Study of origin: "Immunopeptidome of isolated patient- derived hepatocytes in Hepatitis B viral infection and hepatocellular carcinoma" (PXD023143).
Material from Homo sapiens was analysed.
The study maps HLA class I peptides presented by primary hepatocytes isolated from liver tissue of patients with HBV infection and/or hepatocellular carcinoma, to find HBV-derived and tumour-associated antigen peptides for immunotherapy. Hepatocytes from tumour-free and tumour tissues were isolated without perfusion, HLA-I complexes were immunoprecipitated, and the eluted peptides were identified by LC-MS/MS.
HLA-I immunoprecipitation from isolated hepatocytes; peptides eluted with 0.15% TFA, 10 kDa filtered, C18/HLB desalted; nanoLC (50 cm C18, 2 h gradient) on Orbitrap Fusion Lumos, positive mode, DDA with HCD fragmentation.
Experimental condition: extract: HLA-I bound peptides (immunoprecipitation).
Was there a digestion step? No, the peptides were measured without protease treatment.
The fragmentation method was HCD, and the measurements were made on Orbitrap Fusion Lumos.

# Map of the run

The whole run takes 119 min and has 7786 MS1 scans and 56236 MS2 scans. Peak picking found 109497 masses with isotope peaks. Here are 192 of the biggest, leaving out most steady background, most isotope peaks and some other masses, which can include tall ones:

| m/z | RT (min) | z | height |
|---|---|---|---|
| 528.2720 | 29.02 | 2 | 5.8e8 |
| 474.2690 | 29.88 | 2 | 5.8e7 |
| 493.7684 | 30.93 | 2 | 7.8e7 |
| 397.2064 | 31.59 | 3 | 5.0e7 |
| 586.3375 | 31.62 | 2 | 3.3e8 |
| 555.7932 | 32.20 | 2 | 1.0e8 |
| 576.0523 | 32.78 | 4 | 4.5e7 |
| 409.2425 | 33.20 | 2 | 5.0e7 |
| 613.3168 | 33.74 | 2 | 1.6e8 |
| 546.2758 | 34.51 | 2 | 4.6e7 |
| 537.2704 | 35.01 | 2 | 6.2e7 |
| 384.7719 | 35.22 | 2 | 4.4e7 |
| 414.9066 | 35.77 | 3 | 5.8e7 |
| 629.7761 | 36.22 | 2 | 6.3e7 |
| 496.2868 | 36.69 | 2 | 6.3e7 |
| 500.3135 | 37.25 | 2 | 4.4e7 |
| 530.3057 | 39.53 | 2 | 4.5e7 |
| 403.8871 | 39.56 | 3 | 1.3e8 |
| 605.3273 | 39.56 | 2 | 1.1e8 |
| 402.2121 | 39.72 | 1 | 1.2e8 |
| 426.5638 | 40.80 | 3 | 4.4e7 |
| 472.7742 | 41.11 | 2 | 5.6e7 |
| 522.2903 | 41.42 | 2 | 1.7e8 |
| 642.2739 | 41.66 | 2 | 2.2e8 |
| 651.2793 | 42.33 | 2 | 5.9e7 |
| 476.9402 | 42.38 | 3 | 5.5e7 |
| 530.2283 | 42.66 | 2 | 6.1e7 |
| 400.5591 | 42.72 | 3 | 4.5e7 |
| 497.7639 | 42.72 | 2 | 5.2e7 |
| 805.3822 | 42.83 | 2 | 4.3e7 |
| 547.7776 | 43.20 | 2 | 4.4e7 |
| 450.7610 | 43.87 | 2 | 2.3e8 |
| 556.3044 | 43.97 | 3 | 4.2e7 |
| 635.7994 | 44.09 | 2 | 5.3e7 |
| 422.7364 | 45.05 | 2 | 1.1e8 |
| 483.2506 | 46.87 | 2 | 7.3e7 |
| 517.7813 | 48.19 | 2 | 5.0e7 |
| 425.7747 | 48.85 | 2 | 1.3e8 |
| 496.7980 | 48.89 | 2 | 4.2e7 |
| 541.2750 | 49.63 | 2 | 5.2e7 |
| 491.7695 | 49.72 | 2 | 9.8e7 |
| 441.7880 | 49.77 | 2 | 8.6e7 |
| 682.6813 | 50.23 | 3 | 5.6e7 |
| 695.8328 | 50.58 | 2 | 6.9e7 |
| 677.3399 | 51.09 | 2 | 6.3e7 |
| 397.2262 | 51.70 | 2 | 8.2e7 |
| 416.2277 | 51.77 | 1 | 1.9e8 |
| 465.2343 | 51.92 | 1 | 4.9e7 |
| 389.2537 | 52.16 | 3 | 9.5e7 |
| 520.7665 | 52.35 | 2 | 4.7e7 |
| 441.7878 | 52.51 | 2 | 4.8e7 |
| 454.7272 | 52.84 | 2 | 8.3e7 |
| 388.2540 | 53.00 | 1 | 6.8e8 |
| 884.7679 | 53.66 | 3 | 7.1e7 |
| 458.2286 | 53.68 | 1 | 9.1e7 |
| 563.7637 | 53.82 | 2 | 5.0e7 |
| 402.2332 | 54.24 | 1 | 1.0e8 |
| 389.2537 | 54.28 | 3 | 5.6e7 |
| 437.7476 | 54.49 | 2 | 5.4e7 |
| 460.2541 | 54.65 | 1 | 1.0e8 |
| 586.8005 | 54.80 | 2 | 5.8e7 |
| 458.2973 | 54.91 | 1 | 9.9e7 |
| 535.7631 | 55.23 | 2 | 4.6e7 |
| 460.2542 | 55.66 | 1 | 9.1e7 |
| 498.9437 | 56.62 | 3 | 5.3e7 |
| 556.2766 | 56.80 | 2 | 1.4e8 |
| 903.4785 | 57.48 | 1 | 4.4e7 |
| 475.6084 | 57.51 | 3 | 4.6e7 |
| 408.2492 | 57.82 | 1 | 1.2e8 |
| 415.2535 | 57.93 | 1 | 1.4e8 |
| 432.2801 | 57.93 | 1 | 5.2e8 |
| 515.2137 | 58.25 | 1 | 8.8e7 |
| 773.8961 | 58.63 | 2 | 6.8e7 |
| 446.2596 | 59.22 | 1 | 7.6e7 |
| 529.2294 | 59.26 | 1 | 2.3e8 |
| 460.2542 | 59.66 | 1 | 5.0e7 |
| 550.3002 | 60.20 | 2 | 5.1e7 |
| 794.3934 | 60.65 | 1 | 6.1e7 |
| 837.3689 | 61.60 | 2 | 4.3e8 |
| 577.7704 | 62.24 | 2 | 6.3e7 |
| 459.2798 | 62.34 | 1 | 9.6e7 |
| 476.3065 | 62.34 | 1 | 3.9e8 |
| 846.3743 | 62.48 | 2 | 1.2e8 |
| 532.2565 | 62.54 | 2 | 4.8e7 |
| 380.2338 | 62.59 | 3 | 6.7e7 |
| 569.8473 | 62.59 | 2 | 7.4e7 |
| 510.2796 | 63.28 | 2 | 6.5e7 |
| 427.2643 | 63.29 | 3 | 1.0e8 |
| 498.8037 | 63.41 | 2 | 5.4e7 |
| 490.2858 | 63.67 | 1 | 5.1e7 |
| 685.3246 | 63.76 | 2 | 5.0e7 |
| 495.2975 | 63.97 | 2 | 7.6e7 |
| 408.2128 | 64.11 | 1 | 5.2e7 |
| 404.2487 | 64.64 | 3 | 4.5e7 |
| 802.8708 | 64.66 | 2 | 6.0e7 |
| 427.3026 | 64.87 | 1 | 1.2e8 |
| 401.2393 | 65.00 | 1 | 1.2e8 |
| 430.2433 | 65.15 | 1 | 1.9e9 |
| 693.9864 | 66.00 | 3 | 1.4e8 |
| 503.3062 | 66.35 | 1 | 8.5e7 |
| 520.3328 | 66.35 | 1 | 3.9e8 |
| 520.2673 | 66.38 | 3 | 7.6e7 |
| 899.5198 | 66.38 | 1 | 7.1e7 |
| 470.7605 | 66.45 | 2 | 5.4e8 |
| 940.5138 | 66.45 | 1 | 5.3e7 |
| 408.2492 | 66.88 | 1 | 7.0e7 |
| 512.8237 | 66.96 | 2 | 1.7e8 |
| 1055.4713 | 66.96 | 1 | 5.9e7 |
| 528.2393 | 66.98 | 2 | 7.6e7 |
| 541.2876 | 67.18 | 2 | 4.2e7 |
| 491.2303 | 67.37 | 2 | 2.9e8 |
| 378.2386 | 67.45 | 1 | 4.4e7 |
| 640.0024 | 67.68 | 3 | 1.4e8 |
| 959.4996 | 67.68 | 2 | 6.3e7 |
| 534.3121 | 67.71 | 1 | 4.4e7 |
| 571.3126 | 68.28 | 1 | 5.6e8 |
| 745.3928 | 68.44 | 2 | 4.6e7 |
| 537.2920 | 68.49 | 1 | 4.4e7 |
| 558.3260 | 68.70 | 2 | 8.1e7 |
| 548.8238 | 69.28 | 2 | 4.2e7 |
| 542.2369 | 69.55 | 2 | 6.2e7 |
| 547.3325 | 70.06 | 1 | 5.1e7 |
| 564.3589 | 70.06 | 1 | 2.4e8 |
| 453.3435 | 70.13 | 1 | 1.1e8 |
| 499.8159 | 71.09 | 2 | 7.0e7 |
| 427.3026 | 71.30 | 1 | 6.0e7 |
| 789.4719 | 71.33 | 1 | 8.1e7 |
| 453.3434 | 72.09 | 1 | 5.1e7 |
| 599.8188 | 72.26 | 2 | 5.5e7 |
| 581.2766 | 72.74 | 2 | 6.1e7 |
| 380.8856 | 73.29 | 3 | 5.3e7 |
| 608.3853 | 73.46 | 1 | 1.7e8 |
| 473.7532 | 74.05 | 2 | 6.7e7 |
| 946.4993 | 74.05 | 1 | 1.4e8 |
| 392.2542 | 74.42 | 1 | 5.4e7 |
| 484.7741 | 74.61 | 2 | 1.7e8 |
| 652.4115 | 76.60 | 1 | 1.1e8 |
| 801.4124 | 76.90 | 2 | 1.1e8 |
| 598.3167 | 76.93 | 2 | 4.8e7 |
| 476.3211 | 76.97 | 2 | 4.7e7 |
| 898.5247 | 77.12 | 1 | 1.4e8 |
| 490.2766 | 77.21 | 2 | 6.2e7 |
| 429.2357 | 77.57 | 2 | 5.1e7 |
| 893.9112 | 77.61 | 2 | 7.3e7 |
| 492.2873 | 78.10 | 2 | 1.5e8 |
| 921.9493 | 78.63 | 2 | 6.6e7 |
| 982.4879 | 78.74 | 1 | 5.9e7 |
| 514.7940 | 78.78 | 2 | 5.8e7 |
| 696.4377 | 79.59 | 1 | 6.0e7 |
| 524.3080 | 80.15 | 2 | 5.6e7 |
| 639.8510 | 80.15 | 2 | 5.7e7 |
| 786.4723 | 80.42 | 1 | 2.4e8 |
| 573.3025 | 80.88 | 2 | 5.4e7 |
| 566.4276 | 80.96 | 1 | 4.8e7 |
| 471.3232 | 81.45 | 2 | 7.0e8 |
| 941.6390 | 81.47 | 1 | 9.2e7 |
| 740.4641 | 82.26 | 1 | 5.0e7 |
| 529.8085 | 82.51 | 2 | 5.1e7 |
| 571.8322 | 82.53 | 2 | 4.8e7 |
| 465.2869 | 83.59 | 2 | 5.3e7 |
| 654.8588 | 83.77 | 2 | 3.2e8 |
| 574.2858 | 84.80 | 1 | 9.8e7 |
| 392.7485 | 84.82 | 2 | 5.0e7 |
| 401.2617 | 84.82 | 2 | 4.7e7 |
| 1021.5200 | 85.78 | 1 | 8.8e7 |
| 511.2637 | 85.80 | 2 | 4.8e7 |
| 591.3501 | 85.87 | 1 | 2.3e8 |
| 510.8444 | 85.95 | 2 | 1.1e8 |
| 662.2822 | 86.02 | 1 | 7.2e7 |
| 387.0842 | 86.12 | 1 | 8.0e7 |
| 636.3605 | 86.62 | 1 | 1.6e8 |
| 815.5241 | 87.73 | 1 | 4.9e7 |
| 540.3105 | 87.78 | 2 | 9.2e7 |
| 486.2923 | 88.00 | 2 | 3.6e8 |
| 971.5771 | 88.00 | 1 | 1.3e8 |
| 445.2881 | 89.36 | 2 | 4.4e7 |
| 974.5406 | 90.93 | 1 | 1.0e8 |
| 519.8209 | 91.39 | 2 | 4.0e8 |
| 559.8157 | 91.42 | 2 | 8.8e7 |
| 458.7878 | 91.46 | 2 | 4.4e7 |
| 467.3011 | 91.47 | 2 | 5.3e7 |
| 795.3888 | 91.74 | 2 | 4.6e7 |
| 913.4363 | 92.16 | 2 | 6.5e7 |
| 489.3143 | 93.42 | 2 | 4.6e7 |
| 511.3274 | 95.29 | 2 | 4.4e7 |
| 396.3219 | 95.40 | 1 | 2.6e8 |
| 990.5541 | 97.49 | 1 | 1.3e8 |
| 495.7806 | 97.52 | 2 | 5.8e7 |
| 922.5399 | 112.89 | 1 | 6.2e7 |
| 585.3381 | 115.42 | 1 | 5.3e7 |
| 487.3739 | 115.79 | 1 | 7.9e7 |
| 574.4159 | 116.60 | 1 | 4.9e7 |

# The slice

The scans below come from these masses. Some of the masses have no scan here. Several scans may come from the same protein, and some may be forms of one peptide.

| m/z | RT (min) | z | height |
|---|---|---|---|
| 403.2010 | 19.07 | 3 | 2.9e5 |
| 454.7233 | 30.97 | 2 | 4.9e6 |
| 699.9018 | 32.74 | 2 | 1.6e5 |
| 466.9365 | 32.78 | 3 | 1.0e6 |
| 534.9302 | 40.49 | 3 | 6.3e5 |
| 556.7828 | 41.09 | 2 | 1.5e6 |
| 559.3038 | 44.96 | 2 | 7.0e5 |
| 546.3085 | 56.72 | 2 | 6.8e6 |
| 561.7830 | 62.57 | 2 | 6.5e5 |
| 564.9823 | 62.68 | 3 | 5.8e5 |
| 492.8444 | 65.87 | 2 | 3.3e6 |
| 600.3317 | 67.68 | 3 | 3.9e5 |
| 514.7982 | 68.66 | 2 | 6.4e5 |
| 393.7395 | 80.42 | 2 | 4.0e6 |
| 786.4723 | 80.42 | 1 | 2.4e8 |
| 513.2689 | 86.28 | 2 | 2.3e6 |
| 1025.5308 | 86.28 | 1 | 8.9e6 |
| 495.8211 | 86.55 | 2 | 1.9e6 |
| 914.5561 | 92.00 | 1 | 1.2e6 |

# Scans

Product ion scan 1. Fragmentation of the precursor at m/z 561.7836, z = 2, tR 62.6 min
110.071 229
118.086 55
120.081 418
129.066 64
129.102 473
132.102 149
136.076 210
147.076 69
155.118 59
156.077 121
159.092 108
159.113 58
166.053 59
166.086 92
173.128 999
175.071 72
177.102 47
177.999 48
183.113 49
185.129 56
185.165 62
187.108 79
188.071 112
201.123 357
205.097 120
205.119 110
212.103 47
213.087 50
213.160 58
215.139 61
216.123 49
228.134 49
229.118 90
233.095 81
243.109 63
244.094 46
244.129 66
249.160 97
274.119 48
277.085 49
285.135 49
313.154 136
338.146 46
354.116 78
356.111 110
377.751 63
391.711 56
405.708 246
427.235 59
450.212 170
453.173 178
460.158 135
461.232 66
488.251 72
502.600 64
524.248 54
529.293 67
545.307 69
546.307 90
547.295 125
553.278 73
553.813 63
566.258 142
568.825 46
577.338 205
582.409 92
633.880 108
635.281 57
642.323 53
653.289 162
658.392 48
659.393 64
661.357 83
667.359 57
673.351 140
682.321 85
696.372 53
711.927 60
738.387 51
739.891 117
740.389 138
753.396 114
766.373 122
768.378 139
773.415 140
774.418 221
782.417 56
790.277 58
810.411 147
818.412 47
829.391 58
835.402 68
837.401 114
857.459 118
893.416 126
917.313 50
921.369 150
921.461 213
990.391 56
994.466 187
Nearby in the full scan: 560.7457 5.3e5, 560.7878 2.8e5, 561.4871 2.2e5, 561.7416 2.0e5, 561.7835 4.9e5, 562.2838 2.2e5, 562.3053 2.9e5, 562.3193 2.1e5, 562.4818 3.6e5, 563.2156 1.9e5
Interpreted peaks:
120.081 imm(F)
405.708 b7(2+)
110.071 imm(H)
994.466 y8
450.212 y3
810.411 b7
673.351 b6
313.154 y2
893.416 y7
166.086 y1
782.417 a7
ID: KTSDQIHFF (confidence 0.99)
Protein: Antithrombin-III (SERPINC1, P01008)

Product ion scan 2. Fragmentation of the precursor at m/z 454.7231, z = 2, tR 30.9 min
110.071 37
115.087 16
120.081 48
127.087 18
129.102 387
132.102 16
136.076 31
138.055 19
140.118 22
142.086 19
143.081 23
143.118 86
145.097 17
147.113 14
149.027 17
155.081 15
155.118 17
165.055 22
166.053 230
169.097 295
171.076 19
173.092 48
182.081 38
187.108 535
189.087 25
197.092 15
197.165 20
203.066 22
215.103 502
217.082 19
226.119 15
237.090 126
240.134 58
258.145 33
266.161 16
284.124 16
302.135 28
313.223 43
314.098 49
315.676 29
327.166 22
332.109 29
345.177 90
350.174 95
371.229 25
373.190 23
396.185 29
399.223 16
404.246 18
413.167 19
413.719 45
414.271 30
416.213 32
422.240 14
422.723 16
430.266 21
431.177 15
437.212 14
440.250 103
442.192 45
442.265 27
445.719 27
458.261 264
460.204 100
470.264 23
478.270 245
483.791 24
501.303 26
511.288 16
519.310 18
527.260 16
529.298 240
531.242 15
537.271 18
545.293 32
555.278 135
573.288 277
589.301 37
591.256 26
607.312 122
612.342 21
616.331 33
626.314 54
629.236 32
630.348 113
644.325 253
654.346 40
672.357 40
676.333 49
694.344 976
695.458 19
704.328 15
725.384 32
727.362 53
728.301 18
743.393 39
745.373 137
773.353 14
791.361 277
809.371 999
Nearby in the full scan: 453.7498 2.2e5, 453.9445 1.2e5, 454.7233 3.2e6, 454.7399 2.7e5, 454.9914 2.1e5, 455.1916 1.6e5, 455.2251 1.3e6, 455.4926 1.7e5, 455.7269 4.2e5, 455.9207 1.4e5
Interpreted peaks:
809.371 y7
694.344 y6
187.108 a2
215.103 b2
791.361 y7-H2O
458.261 internal SEKL
478.270 y4
166.053 y1
745.373 y7-CH4SO
237.090 y2
607.312 y5
630.348 y6-CH4SO
460.204 internal DSEK
350.174 y3
345.177 internal SEK
240.134 internal EK-H2O
314.098 internal DSE-H2O
676.333 y6-H2O
173.092 y2-CH4SO
313.223 internal KLA
672.357 b6
654.346 b6-H2O
743.393 b7
589.301 y5-H2O
258.145 internal EK
725.384 b7-H2O
414.271 y4-CH4SO
332.109 internal DSE
396.185 y7-H2O(2+)
302.135 b3
445.719 prec-H2O(2+)
442.265 internal EKLA
189.087 internal SE-CO
371.229 internal EKL
203.066 internal DS
327.166 internal SEK-H2O
413.167 b4-H2O
217.082 internal SE
284.124 b3-H2O
422.723 prec-CH4SO(2+)
197.092 b2-H2O
431.177 b4
ID: VDSEKLAM(+15.99) (confidence 0.99)
Protein: 3-hydroxyisobutyryl-CoA hydrolase, mitochondrial (HIBCH, Q6NVY1)

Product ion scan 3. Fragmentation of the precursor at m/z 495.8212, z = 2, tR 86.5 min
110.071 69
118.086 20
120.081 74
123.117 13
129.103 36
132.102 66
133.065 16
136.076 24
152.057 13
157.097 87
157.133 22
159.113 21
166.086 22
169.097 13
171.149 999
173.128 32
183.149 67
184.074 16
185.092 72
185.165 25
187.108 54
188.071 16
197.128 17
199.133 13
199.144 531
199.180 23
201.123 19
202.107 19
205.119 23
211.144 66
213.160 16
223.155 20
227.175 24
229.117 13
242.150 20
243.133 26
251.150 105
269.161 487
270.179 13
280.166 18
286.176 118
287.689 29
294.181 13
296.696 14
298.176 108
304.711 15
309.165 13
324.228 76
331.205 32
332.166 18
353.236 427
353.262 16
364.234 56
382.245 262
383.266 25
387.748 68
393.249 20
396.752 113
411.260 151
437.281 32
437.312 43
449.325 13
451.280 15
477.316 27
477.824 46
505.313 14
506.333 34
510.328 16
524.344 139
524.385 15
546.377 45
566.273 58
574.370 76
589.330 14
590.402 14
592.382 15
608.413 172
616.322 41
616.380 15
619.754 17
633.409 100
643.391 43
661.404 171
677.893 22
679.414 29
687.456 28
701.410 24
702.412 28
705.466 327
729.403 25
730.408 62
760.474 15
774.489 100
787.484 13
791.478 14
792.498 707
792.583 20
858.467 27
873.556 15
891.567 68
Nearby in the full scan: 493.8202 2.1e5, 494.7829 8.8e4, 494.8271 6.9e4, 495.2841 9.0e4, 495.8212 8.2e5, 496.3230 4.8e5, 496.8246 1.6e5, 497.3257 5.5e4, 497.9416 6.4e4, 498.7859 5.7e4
Interpreted peaks:
171.149 a2
792.498 y7
199.144 b2
269.161 y2
353.236 y6(2+)
705.466 y6
382.245 y3
608.413 y5
411.260 internal SPII
286.176 b3
396.752 y7(2+)
298.176 internal SPI
251.150 y2-H2O
774.489 y7-H2O
157.097 internal SP-CO
574.370 internal PIILH
324.228 internal PII
185.092 internal SP
110.071 imm(H)
891.567 y8
387.748 y7-H2O(2+)
183.149 internal PI-CO
132.102 y1
211.144 internal PI
364.234 y3-H2O
187.108 internal VS
437.312 internal PIIL
437.281 y8-H2O(2+)
477.316 y4-H2O
227.175 internal II
199.180 internal II-CO
159.113 internal VS-CO
280.166 internal SPI-H2O
873.556 y8-H2O
304.711 y5(2+)
169.097 internal VS-H2O
ID: VVSPIILHL (confidence 0.99)
Protein: Integrin alpha-D (ITGAD, Q13349)

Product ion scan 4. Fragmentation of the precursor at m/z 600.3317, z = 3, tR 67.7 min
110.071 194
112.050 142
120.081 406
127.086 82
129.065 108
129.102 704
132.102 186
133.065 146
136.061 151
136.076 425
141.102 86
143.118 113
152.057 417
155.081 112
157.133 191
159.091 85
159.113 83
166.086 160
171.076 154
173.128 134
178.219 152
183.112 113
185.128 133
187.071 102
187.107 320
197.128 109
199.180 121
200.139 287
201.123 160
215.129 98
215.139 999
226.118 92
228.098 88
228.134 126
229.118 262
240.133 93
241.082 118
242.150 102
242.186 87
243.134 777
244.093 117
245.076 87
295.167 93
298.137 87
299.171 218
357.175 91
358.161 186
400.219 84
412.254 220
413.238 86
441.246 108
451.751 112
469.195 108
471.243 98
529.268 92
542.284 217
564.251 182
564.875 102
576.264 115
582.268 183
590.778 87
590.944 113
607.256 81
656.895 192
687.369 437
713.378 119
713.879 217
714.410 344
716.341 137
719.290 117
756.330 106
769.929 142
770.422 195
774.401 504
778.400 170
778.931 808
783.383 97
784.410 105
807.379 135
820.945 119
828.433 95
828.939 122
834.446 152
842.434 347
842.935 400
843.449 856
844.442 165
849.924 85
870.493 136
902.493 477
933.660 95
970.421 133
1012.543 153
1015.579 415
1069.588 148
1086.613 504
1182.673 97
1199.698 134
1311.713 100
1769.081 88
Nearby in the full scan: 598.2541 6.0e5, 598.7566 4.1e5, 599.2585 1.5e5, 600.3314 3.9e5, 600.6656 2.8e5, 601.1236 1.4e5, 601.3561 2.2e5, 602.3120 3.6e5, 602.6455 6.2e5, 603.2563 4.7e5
Interpreted peaks:
215.139 a2
843.449 y15(2+)
778.931 y14(2+)
243.134 b2
774.401 y7
1086.613 y10
902.493 y8
687.369 y6
1015.579 y9
714.410 y13(2+)
229.118 y2-NH3
770.422 y14-NH3(2+)
656.895 y12(2+)
157.133 internal LA-CO
358.161 y3-NH3
132.102 y1
834.446 b15(2+)
1069.588 y10-NH3
769.929 y14-H2O(2+)
1199.698 y11
185.128 internal LA
228.134 y2-H2O
713.378 b6
244.093 internal EN
451.751 y8(2+)
469.195 b4-H2O
784.410 b7
471.243 internal EDLL
1182.673 y11-NH3
357.175 y3-H2O
245.076 internal ED
242.186 internal LK
413.238 internal DLLA
400.219 internal KSPS
ID: LEEDLLALKSPSKENI (confidence 0.99)
Protein: 3-hydroxyisobutyryl-CoA hydrolase, mitochondrial (HIBCH, Q6NVY1)

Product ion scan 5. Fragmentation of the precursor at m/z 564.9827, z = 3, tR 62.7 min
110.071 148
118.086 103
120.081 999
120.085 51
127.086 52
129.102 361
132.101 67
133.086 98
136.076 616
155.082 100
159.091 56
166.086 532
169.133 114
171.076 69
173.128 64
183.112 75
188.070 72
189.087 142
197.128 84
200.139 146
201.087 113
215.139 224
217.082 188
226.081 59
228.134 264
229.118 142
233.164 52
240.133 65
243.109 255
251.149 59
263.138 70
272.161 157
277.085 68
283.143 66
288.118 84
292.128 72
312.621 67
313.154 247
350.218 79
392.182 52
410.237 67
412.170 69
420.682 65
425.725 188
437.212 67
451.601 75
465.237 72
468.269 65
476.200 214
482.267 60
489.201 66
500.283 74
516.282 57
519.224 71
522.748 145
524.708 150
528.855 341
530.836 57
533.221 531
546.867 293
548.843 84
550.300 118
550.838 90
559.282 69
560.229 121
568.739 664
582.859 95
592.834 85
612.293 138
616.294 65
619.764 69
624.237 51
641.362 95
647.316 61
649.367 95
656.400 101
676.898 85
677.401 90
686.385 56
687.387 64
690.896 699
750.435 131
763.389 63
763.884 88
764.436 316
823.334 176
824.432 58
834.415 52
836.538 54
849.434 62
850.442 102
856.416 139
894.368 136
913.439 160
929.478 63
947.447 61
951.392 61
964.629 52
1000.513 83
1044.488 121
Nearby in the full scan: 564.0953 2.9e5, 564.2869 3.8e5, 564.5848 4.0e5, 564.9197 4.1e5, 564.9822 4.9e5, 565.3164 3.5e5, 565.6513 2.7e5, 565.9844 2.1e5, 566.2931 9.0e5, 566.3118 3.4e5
Interpreted peaks:
120.081 imm(F)
690.896 b13(2+)
166.086 y1
764.436 b14(2+)
313.154 y2
217.082 b2
189.087 a2
641.362 b12(2+)
592.834 b11(2+)
288.118 b3
616.294 b6
ID: SEAEKAKQKIAPVFF (confidence 0.99)
Protein: 3-hydroxyisobutyryl-CoA hydrolase, mitochondrial (HIBCH, Q6NVY1)

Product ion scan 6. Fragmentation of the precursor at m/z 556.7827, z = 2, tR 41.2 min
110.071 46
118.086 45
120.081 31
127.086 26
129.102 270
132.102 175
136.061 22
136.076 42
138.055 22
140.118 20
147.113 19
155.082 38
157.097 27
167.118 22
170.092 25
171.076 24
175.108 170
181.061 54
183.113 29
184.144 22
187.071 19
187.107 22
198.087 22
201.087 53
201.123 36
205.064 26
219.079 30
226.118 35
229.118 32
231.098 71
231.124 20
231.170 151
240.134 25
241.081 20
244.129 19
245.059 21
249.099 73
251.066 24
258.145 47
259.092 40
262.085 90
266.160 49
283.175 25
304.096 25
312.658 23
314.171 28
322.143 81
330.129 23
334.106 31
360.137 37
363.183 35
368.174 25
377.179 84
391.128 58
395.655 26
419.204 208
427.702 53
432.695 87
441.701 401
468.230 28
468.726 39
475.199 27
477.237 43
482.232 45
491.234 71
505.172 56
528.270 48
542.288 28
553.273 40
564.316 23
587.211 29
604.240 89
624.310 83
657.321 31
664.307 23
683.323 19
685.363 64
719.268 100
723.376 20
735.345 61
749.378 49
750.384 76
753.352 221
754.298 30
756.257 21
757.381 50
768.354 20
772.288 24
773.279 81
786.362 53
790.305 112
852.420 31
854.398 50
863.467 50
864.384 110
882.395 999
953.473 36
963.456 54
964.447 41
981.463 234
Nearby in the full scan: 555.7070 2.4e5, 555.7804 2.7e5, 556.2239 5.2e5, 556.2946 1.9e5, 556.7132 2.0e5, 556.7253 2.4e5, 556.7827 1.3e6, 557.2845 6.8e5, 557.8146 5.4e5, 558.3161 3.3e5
Interpreted peaks:
882.395 b8
441.701 b8(2+)
981.463 b9
753.352 b7
132.102 y1
231.170 y2
864.384 b8-H2O
432.695 b8-H2O(2+)
377.179 b7(2+)
624.310 b6
491.234 b9(2+)
231.098 internal EE-CO
735.345 b7-H2O
963.456 b9-H2O
201.087 internal AE
854.398 a8
266.160 b2
110.071 imm(H)
482.232 b4
553.273 b5
259.092 internal EE
953.473 a9
201.123 internal EV-CO
229.118 internal EV
368.174 b7-H2O(2+)
312.658 b6(2+)
330.129 internal AEE
241.081 internal EE-H2O
187.071 internal DA
ID: KHTDAAEEVL (confidence 0.99)
Protein: 3-hydroxyisobutyryl-CoA hydrolase, mitochondrial (HIBCH, Q6NVY1)

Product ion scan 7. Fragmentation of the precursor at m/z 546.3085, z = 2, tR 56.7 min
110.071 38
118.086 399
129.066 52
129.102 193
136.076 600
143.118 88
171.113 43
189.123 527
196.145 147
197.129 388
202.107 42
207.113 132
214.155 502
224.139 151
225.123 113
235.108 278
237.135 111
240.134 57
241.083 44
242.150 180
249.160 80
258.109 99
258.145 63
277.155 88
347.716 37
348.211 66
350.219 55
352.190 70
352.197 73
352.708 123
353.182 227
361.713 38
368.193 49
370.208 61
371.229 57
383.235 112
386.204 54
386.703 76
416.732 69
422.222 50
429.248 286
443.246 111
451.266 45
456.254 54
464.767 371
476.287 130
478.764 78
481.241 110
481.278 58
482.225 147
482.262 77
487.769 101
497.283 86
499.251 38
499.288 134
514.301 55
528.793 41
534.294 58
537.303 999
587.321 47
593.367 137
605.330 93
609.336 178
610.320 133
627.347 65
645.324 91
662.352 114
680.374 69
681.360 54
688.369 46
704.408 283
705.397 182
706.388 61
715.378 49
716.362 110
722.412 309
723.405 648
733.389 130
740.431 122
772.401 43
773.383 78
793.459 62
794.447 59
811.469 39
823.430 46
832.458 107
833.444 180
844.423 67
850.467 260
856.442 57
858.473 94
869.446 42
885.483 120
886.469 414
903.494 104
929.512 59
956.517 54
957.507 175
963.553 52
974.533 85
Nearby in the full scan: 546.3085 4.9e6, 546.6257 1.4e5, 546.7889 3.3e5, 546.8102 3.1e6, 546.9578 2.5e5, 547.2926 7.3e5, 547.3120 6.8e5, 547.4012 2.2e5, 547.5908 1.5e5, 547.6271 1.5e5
Interpreted peaks:
537.303 prec-H2O(2+)
723.405 b6-NH3
136.076 imm(Y)
189.123 y2
214.155 a2
886.469 b7-NH3
118.086 y1
722.412 y6
235.108 internal YA
850.467 y7
353.182 b3-NH3
833.444 y7-NH3
242.150 b2
609.336 b5-H2O
957.507 b8-NH3
224.139 b2-H2O
482.225 b4-NH3
593.367 y5
499.288 internal LQEK
610.320 b5-NH3
207.113 internal YA-CO
476.287 internal KIYA
740.431 b6
885.483 b7-H2O
225.123 b2-NH3
443.246 b7-H2O(2+)
481.241 b4-H2O
832.458 y7-H2O
903.494 b7
487.769 b8(2+)
258.109 internal QE
277.155 internal IY
974.533 b8
249.160 internal IY-CO
478.764 b8-H2O(2+)
352.197 b3-H2O
352.190 y3
416.732 y7-H2O(2+)
627.347 b5
258.145 internal EK
370.208 b3
534.294 internal EKIY
371.229 internal EKI
240.134 internal EK-H2O
386.204 internal QEK
956.517 b8-H2O
963.553 y8
368.193 internal QEK-H2O
171.113 y2-H2O
499.251 b4
ID: QLQEKIYAV (confidence 0.99)
Protein: Integrin alpha-D (ITGAD, Q13349)

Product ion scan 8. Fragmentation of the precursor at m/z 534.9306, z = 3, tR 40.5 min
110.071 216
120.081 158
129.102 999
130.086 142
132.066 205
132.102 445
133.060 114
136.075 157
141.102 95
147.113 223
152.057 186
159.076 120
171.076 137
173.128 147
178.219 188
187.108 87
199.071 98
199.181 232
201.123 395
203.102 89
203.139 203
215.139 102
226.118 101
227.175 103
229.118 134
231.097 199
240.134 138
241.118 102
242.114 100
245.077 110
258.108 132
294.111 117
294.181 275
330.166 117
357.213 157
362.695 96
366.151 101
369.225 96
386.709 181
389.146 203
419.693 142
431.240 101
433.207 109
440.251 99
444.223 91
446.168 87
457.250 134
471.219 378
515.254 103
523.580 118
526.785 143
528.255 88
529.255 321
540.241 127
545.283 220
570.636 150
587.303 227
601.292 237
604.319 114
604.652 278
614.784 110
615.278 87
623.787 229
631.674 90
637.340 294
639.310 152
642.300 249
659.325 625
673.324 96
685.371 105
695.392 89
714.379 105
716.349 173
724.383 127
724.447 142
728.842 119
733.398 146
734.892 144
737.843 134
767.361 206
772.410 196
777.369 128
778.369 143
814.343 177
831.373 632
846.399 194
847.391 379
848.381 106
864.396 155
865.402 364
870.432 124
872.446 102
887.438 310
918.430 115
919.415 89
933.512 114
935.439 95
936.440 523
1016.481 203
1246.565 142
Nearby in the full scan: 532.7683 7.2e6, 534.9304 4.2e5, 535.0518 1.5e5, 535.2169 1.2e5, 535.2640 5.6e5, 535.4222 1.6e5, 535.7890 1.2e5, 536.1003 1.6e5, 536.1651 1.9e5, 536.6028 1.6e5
Interpreted peaks:
129.102 y1-H2O
831.373 b7
659.325 y5
529.255 prec-NH3(3+)
887.438 y7
294.181 y2
642.300 y5-NH3
623.787 y10(2+)
587.303 b5
147.113 y1
545.283 y4
110.071 imm(H)
1016.481 y8
772.410 y6
386.709 y6(2+)
814.343 b7-NH3
716.349 b6
120.081 imm(F)
357.213 b3
1246.565 y10
130.086 y1-NH3
240.134 b2-H2O
737.843 y12(2+)
728.842 b12(2+)
330.166 y5(2+)
614.784 y10-H2O(2+)
241.118 b2-NH3
366.151 internal NNH
431.240 y3
440.251 b4-H2O
673.324 y11(2+)
444.223 y7(2+)
528.255 y4-NH3
615.278 y10-NH3(2+)
ID: KEVTEEDLNNHFK (confidence 0.99)
Protein: 3-hydroxyisobutyryl-CoA hydrolase, mitochondrial (HIBCH, Q6NVY1)

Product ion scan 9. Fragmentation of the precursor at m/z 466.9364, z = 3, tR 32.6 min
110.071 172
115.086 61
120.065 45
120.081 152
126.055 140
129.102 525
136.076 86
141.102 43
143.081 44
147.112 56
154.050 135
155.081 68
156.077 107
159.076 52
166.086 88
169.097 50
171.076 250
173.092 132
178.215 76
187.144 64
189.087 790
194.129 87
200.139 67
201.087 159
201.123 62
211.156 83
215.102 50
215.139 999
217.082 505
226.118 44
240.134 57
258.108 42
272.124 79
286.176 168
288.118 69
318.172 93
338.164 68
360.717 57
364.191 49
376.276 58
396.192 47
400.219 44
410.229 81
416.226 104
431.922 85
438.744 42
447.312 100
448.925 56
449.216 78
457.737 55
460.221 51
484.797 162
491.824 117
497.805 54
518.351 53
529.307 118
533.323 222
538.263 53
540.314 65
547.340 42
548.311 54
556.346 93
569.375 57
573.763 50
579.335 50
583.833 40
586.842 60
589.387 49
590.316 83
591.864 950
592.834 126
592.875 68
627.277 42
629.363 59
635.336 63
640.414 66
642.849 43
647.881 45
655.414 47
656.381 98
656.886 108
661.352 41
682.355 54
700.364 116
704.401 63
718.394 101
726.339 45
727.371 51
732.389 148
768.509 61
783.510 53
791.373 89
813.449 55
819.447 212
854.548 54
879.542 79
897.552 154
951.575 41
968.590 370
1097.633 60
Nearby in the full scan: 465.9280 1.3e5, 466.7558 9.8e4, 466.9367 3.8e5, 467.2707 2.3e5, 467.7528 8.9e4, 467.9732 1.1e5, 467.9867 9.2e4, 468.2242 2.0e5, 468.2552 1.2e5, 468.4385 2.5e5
Compared with scan 5, this peptide measures about 294.14 Da lighter. Shared peaks include scan 5's b2, b3 and b11(2+).
Interpreted peaks:
215.139 y2
591.864 y11(2+)
189.087 a2
217.082 b2
286.176 y3
592.834 b11(2+)
491.824 y9(2+)
656.886 y12(2+) M+1
656.381 y12(2+)
556.346 y10(2+)
288.118 b3
854.548 y8
548.311 b10-H2O(2+)
783.510 y7
655.414 y6
400.219 internal AEKA
547.340 y10-H2O(2+)
583.833 b11-H2O(2+)
ID: SEAEKAKQKIAPV (confidence 0.99)
Protein: 3-hydroxyisobutyryl-CoA hydrolase, mitochondrial (HIBCH, Q6NVY1)

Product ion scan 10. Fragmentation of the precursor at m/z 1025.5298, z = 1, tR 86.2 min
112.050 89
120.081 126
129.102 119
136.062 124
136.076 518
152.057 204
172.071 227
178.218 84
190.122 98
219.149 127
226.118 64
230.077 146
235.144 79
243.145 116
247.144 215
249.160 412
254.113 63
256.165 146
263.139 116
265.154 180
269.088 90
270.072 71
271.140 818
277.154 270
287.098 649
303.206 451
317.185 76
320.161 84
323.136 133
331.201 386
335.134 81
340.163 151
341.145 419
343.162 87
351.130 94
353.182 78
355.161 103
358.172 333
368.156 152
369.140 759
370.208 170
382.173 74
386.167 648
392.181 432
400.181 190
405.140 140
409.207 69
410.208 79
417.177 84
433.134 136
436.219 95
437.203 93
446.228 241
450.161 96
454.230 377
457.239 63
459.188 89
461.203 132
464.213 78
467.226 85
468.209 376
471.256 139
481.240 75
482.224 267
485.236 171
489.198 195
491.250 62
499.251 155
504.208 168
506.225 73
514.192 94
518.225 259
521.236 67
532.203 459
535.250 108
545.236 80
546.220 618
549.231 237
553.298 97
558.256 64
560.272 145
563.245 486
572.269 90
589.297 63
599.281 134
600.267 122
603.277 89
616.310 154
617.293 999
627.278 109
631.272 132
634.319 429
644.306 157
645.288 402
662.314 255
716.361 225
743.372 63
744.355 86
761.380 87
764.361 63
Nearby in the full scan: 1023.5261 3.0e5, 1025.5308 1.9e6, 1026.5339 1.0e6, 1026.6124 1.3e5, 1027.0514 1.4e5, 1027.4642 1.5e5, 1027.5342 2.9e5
Interpreted peaks:
271.140 internal NGV
287.098 internal DNG
386.167 internal DNGV
546.220 b5-NH3
136.076 imm(Y)
563.245 b5
392.181 b3
634.319 a6
249.160 a2
645.288 b6-NH3
277.154 b2
662.314 b6
247.144 y2-H2O
489.198 b4-NH3
400.181 internal LDNG
265.154 y2
370.208 internal NGVV
644.306 b6-H2O
256.165 internal GVV
120.081 imm(F)
535.250 a5
761.380 b7
343.162 internal LDN
744.355 b7-NH3
545.236 b5-H2O
506.225 b4
743.372 b7-H2O
ID: YLDNGVVFV (confidence 0.99)
Protein: DNA damage-binding protein 1 (DDB1, Q16531)

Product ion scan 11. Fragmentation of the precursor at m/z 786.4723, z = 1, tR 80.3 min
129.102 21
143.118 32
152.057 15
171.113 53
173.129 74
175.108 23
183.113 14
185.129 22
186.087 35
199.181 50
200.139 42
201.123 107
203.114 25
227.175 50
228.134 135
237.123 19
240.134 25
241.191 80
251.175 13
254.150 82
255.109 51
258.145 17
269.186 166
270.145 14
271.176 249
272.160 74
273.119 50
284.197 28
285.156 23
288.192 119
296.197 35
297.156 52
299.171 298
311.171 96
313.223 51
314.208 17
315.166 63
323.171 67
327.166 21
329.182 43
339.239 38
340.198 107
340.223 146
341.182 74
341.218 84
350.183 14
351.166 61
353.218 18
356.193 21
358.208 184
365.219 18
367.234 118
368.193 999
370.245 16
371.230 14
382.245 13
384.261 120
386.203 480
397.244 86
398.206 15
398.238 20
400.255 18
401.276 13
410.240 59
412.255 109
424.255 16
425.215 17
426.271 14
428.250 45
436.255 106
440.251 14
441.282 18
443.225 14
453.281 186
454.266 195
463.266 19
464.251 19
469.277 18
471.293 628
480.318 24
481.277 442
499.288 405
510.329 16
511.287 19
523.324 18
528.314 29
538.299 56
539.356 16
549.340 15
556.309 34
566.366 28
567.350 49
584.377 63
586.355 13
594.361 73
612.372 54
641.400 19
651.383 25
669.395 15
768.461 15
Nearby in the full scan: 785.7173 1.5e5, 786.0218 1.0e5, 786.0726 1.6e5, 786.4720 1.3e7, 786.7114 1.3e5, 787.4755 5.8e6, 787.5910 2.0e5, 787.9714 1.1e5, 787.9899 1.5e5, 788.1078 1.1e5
Interpreted peaks:
368.193 b5-H2O
471.293 a6
386.203 b5
481.277 b6-H2O
499.288 b6
299.171 internal LAGG
358.208 a5
228.134 internal GGI
288.192 y3
201.123 b2
311.171 b4-H2O
341.218 internal GGII
272.160 b3
173.129 a2
594.361 b7-H2O
584.377 a7
612.372 b7
329.182 b4
186.087 internal AGG
284.197 internal GII
651.383 b8-H2O
175.108 y2
641.400 a8
669.395 b8
768.461 prec-H2O
401.276 y4
586.355 y7
ID: SLAGGIIGV (confidence 0.99)
Protein: Heterogeneous nuclear ribonucleoprotein K (HNRNPK, P61978)

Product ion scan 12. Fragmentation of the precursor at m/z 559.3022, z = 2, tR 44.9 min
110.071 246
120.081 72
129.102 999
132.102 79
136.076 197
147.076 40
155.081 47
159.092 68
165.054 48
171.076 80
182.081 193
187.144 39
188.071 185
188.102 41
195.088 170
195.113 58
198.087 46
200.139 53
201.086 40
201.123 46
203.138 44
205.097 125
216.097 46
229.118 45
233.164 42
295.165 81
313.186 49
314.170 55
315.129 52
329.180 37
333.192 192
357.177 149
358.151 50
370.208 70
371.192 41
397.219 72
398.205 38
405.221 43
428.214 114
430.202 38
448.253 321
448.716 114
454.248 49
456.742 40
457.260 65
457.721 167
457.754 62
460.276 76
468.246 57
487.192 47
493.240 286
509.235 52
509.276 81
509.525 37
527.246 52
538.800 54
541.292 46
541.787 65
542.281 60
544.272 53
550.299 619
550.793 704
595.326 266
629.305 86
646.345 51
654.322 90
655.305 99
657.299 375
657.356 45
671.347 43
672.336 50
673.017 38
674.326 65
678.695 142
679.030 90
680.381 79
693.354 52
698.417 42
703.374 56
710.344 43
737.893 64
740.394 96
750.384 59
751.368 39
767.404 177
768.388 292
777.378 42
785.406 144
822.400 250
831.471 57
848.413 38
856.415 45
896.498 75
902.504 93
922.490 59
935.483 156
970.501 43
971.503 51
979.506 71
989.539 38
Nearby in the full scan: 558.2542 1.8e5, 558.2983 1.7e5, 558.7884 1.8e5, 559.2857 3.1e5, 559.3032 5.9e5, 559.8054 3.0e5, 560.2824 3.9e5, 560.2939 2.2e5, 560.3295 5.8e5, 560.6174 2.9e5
Interpreted peaks:
550.793 prec-NH3(2+)
550.299 prec-H2O(2+)
448.253 b8-H2O(2+)
768.388 b7-NH3
333.192 y2
767.404 b7-H2O
785.406 b7
205.097 y1
655.305 b6-NH3
902.504 y7
654.322 b6-H2O
397.219 b4-H2O
159.092 imm(W)
457.260 b8(2+)
831.471 y6
703.374 y5
544.272 b5
527.246 b5-NH3
672.336 b6
198.087 b2-H2O
216.097 b2
371.192 internal EQI
188.102 a2
398.205 b4-NH3
989.539 y8
329.180 internal AKE
ID: QSAKEQIKW (confidence 0.99)
Protein: Coatomer subunit zeta-1 (COPZ1, P61923) (or a close relative)

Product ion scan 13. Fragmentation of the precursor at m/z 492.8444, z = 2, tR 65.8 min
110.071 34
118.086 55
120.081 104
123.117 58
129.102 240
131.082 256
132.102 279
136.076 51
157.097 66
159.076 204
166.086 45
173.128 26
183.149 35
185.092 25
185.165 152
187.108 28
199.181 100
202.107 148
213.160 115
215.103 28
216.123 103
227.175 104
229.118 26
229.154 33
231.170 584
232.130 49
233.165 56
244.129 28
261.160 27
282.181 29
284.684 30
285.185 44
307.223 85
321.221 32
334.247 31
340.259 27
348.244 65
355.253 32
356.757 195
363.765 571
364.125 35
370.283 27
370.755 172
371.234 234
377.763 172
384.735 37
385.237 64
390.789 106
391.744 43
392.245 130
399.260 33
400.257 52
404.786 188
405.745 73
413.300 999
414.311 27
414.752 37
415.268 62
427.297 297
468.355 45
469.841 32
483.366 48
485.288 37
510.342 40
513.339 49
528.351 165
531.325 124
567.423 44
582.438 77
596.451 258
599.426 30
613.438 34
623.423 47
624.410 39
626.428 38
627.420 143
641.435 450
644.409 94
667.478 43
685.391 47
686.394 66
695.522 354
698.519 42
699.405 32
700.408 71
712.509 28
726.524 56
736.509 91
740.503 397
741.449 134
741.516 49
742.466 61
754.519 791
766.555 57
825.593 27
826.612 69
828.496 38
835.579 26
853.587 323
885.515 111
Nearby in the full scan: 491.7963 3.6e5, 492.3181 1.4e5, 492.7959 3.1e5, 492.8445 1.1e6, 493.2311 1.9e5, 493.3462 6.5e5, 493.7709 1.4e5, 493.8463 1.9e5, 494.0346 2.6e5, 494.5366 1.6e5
Interpreted peaks:
754.519 b7
231.170 y2
641.435 b6
853.587 b8
427.297 b8(2+)
132.102 y1
131.082 a2
159.076 b2
377.763 b7(2+)
528.351 b5
213.160 y2-H2O
736.509 b7-H2O
826.612 y7
415.268 b4
726.524 a7
483.366 internal KKIL
623.423 b6-H2O
468.355 internal KILI
698.519 y6
510.342 b5-H2O
624.410 b6-NH3
613.438 a6
321.221 b6(2+)
340.259 internal ILI
825.593 a8
370.283 internal KKI
835.579 b8-H2O
ID: SAKKILIVI (confidence 0.99)
Protein: Integrin alpha-D (ITGAD, Q13349)

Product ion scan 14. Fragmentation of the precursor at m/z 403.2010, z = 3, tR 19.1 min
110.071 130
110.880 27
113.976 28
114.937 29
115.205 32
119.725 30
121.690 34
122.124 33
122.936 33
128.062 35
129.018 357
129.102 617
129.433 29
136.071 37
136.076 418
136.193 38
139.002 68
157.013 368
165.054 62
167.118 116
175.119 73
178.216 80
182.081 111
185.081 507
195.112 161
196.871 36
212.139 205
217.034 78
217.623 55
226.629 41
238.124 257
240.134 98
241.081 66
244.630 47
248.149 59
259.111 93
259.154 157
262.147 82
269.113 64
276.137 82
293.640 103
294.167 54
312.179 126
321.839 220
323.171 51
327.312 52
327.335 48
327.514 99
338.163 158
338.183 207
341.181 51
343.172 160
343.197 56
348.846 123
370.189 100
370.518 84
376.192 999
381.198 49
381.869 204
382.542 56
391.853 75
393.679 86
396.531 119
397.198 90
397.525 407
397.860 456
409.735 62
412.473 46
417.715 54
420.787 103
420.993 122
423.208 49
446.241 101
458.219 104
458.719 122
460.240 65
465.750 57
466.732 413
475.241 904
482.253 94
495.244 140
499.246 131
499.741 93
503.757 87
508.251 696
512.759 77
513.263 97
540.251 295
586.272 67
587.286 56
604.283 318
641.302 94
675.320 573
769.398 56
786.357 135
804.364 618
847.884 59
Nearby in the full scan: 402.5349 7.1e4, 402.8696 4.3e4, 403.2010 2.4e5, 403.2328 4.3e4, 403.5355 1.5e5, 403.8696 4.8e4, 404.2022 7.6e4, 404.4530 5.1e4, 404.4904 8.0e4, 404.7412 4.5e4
Interpreted peaks:
475.241 y3
508.251 y8-CH4SO(2+)
804.364 y6
675.320 y5
397.860 prec-NH3(3+) M+1
136.076 imm(Y)
466.732 y7(2+)
397.525 prec-NH3(3+)
604.283 y4
540.251 y8(2+)
238.124 y3(2+)
338.183 y2
212.139 b2-CH4SO
381.869 prec-CH4SO(3+)
338.163 y5(2+)
786.357 y6-H2O
110.071 imm(H)
182.081 y1
458.219 y3-NH3
293.640 y4-H2O(2+)
259.111 b2-NH3
397.198 prec-H2O(3+)
393.679 y6-H2O(2+)
276.137 b2
586.272 y4-H2O
587.286 b5-NH3
423.208 internal EHR
ID: KM(+15.99)KEAEHRY (confidence 0.99)
Protein: Integrin alpha-D (ITGAD, Q13349)

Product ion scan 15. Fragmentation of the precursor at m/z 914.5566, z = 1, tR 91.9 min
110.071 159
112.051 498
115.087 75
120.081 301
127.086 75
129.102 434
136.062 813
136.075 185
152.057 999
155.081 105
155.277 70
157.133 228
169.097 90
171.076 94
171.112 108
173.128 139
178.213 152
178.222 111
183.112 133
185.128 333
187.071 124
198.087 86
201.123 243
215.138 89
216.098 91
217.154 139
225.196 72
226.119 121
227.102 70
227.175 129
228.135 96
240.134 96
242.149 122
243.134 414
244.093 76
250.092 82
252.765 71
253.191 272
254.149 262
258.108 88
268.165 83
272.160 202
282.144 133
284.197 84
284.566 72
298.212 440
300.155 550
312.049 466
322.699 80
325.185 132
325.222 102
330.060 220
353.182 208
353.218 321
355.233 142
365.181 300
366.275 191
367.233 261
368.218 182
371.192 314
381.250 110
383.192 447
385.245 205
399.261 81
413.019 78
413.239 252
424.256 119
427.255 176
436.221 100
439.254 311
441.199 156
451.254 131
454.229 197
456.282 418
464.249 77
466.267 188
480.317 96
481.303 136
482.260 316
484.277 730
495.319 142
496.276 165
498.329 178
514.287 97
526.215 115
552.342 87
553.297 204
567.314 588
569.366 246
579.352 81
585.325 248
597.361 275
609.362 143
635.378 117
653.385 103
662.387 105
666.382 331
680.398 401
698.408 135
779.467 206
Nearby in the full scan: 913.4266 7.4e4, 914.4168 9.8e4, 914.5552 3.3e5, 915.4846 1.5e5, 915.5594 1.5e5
Interpreted peaks:
484.277 b5
298.212 b3
456.282 a5
680.398 b7-H2O
185.128 b2
597.361 b6
569.366 a6
157.133 a2
779.467 b8-H2O
466.267 b5-H2O
427.255 b4
217.154 y2
698.408 b7
399.261 a4
579.352 b6-H2O
ID: ALLEGLTVV (confidence 0.99)
Protein: Coatomer subunit zeta-1 (COPZ1, P61923)

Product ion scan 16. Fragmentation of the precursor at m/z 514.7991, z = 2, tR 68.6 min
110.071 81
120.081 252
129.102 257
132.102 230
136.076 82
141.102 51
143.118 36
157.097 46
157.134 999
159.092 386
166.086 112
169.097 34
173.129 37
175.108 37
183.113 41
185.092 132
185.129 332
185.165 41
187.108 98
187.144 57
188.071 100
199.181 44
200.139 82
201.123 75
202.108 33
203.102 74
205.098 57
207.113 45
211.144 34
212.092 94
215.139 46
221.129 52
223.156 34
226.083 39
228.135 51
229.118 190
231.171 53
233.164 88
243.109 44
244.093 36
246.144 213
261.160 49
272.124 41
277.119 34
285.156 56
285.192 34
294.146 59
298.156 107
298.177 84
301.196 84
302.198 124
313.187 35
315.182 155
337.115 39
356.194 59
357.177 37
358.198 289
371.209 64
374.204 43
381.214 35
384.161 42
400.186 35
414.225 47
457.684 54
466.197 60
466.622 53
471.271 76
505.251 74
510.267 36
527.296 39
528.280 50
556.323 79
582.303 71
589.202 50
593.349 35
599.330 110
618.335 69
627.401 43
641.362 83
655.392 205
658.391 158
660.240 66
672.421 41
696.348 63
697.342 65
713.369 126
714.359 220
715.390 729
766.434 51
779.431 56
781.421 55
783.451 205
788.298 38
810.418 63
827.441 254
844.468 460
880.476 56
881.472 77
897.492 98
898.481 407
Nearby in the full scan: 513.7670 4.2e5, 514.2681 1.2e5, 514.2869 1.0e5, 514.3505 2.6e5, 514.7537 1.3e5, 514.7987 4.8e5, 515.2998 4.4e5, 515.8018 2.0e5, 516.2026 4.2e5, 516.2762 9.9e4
Interpreted peaks:
157.134 a2
844.468 y7
159.092 imm(W)
185.129 b2
827.441 y7-NH3
132.102 y1
246.144 y2
783.451 b7
655.392 b6
229.118 y2-NH3
658.391 y6
897.492 b8
641.362 y6-NH3
556.323 b5
471.271 internal WKGV
371.209 b3
356.194 y3-H2O
880.476 b8-NH3
285.156 internal GVQ
766.434 b7-NH3
228.135 y2-H2O
414.225 y7-NH3(2+)
627.401 a6
374.204 y3
357.177 y3-NH3
285.192 internal KGV
ID: ALWKGVQNL (confidence 0.99)
Protein: Integrin alpha-D (ITGAD, Q13349)

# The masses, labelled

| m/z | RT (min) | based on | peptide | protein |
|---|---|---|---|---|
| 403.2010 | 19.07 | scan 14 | KM(+15.99)KEAEHRY | ITGAD |
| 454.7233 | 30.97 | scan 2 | VDSEKLAM(+15.99) | HIBCH |
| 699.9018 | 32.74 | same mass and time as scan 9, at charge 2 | SEAEKAKQKIAPV | HIBCH |
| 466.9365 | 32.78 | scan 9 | SEAEKAKQKIAPV | HIBCH |
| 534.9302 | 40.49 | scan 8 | KEVTEEDLNNHFK | HIBCH |
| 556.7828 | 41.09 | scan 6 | KHTDAAEEVL | HIBCH |
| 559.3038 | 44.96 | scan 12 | QSAKEQIKW | COPZ1 (or a close relative) |
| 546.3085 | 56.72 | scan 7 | QLQEKIYAV | ITGAD |
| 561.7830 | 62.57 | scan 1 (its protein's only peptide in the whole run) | KTSDQIHFF | SERPINC1 (rests on one peptide) |
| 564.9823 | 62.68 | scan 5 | SEAEKAKQKIAPVFF | HIBCH |
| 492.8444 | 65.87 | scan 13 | SAKKILIVI | ITGAD |
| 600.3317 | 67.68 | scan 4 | LEEDLLALKSPSKENI | HIBCH |
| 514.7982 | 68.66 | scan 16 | ALWKGVQNL | ITGAD |
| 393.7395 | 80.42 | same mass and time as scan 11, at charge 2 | SLAGGIIGV | HNRNPK |
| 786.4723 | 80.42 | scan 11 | SLAGGIIGV | HNRNPK |
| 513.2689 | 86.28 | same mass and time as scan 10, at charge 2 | YLDNGVVFV | DDB1 |
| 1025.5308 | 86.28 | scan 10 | YLDNGVVFV | DDB1 |
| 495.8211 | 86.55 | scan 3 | VVSPIILHL | ITGAD |
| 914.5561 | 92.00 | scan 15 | ALLEGLTVV | COPZ1 |

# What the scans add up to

- Scans 2, 4, 5, 6, 8 and 9: 6 peptides of 3-hydroxyisobutyryl-CoA hydrolase, mitochondrial (HIBCH, Q6NVY1). These scans cover residues 30-39, 104-118, 217-240 and 365-377 of its 386 residues.
- Scans 3, 7, 13, 14 and 16: 5 peptides of Integrin alpha-D (ITGAD, Q13349). These scans cover residues 248-256, 327-335, 411-419, 723-731 and 944-952 of its 1161 residues.
- Scans 12 and 15: 2 peptides of Coatomer subunit zeta-1 (COPZ1, P61923). These scans cover residues 60-68 and 165-173 of its 177 residues. 1 of the peptides could also come from a close relative.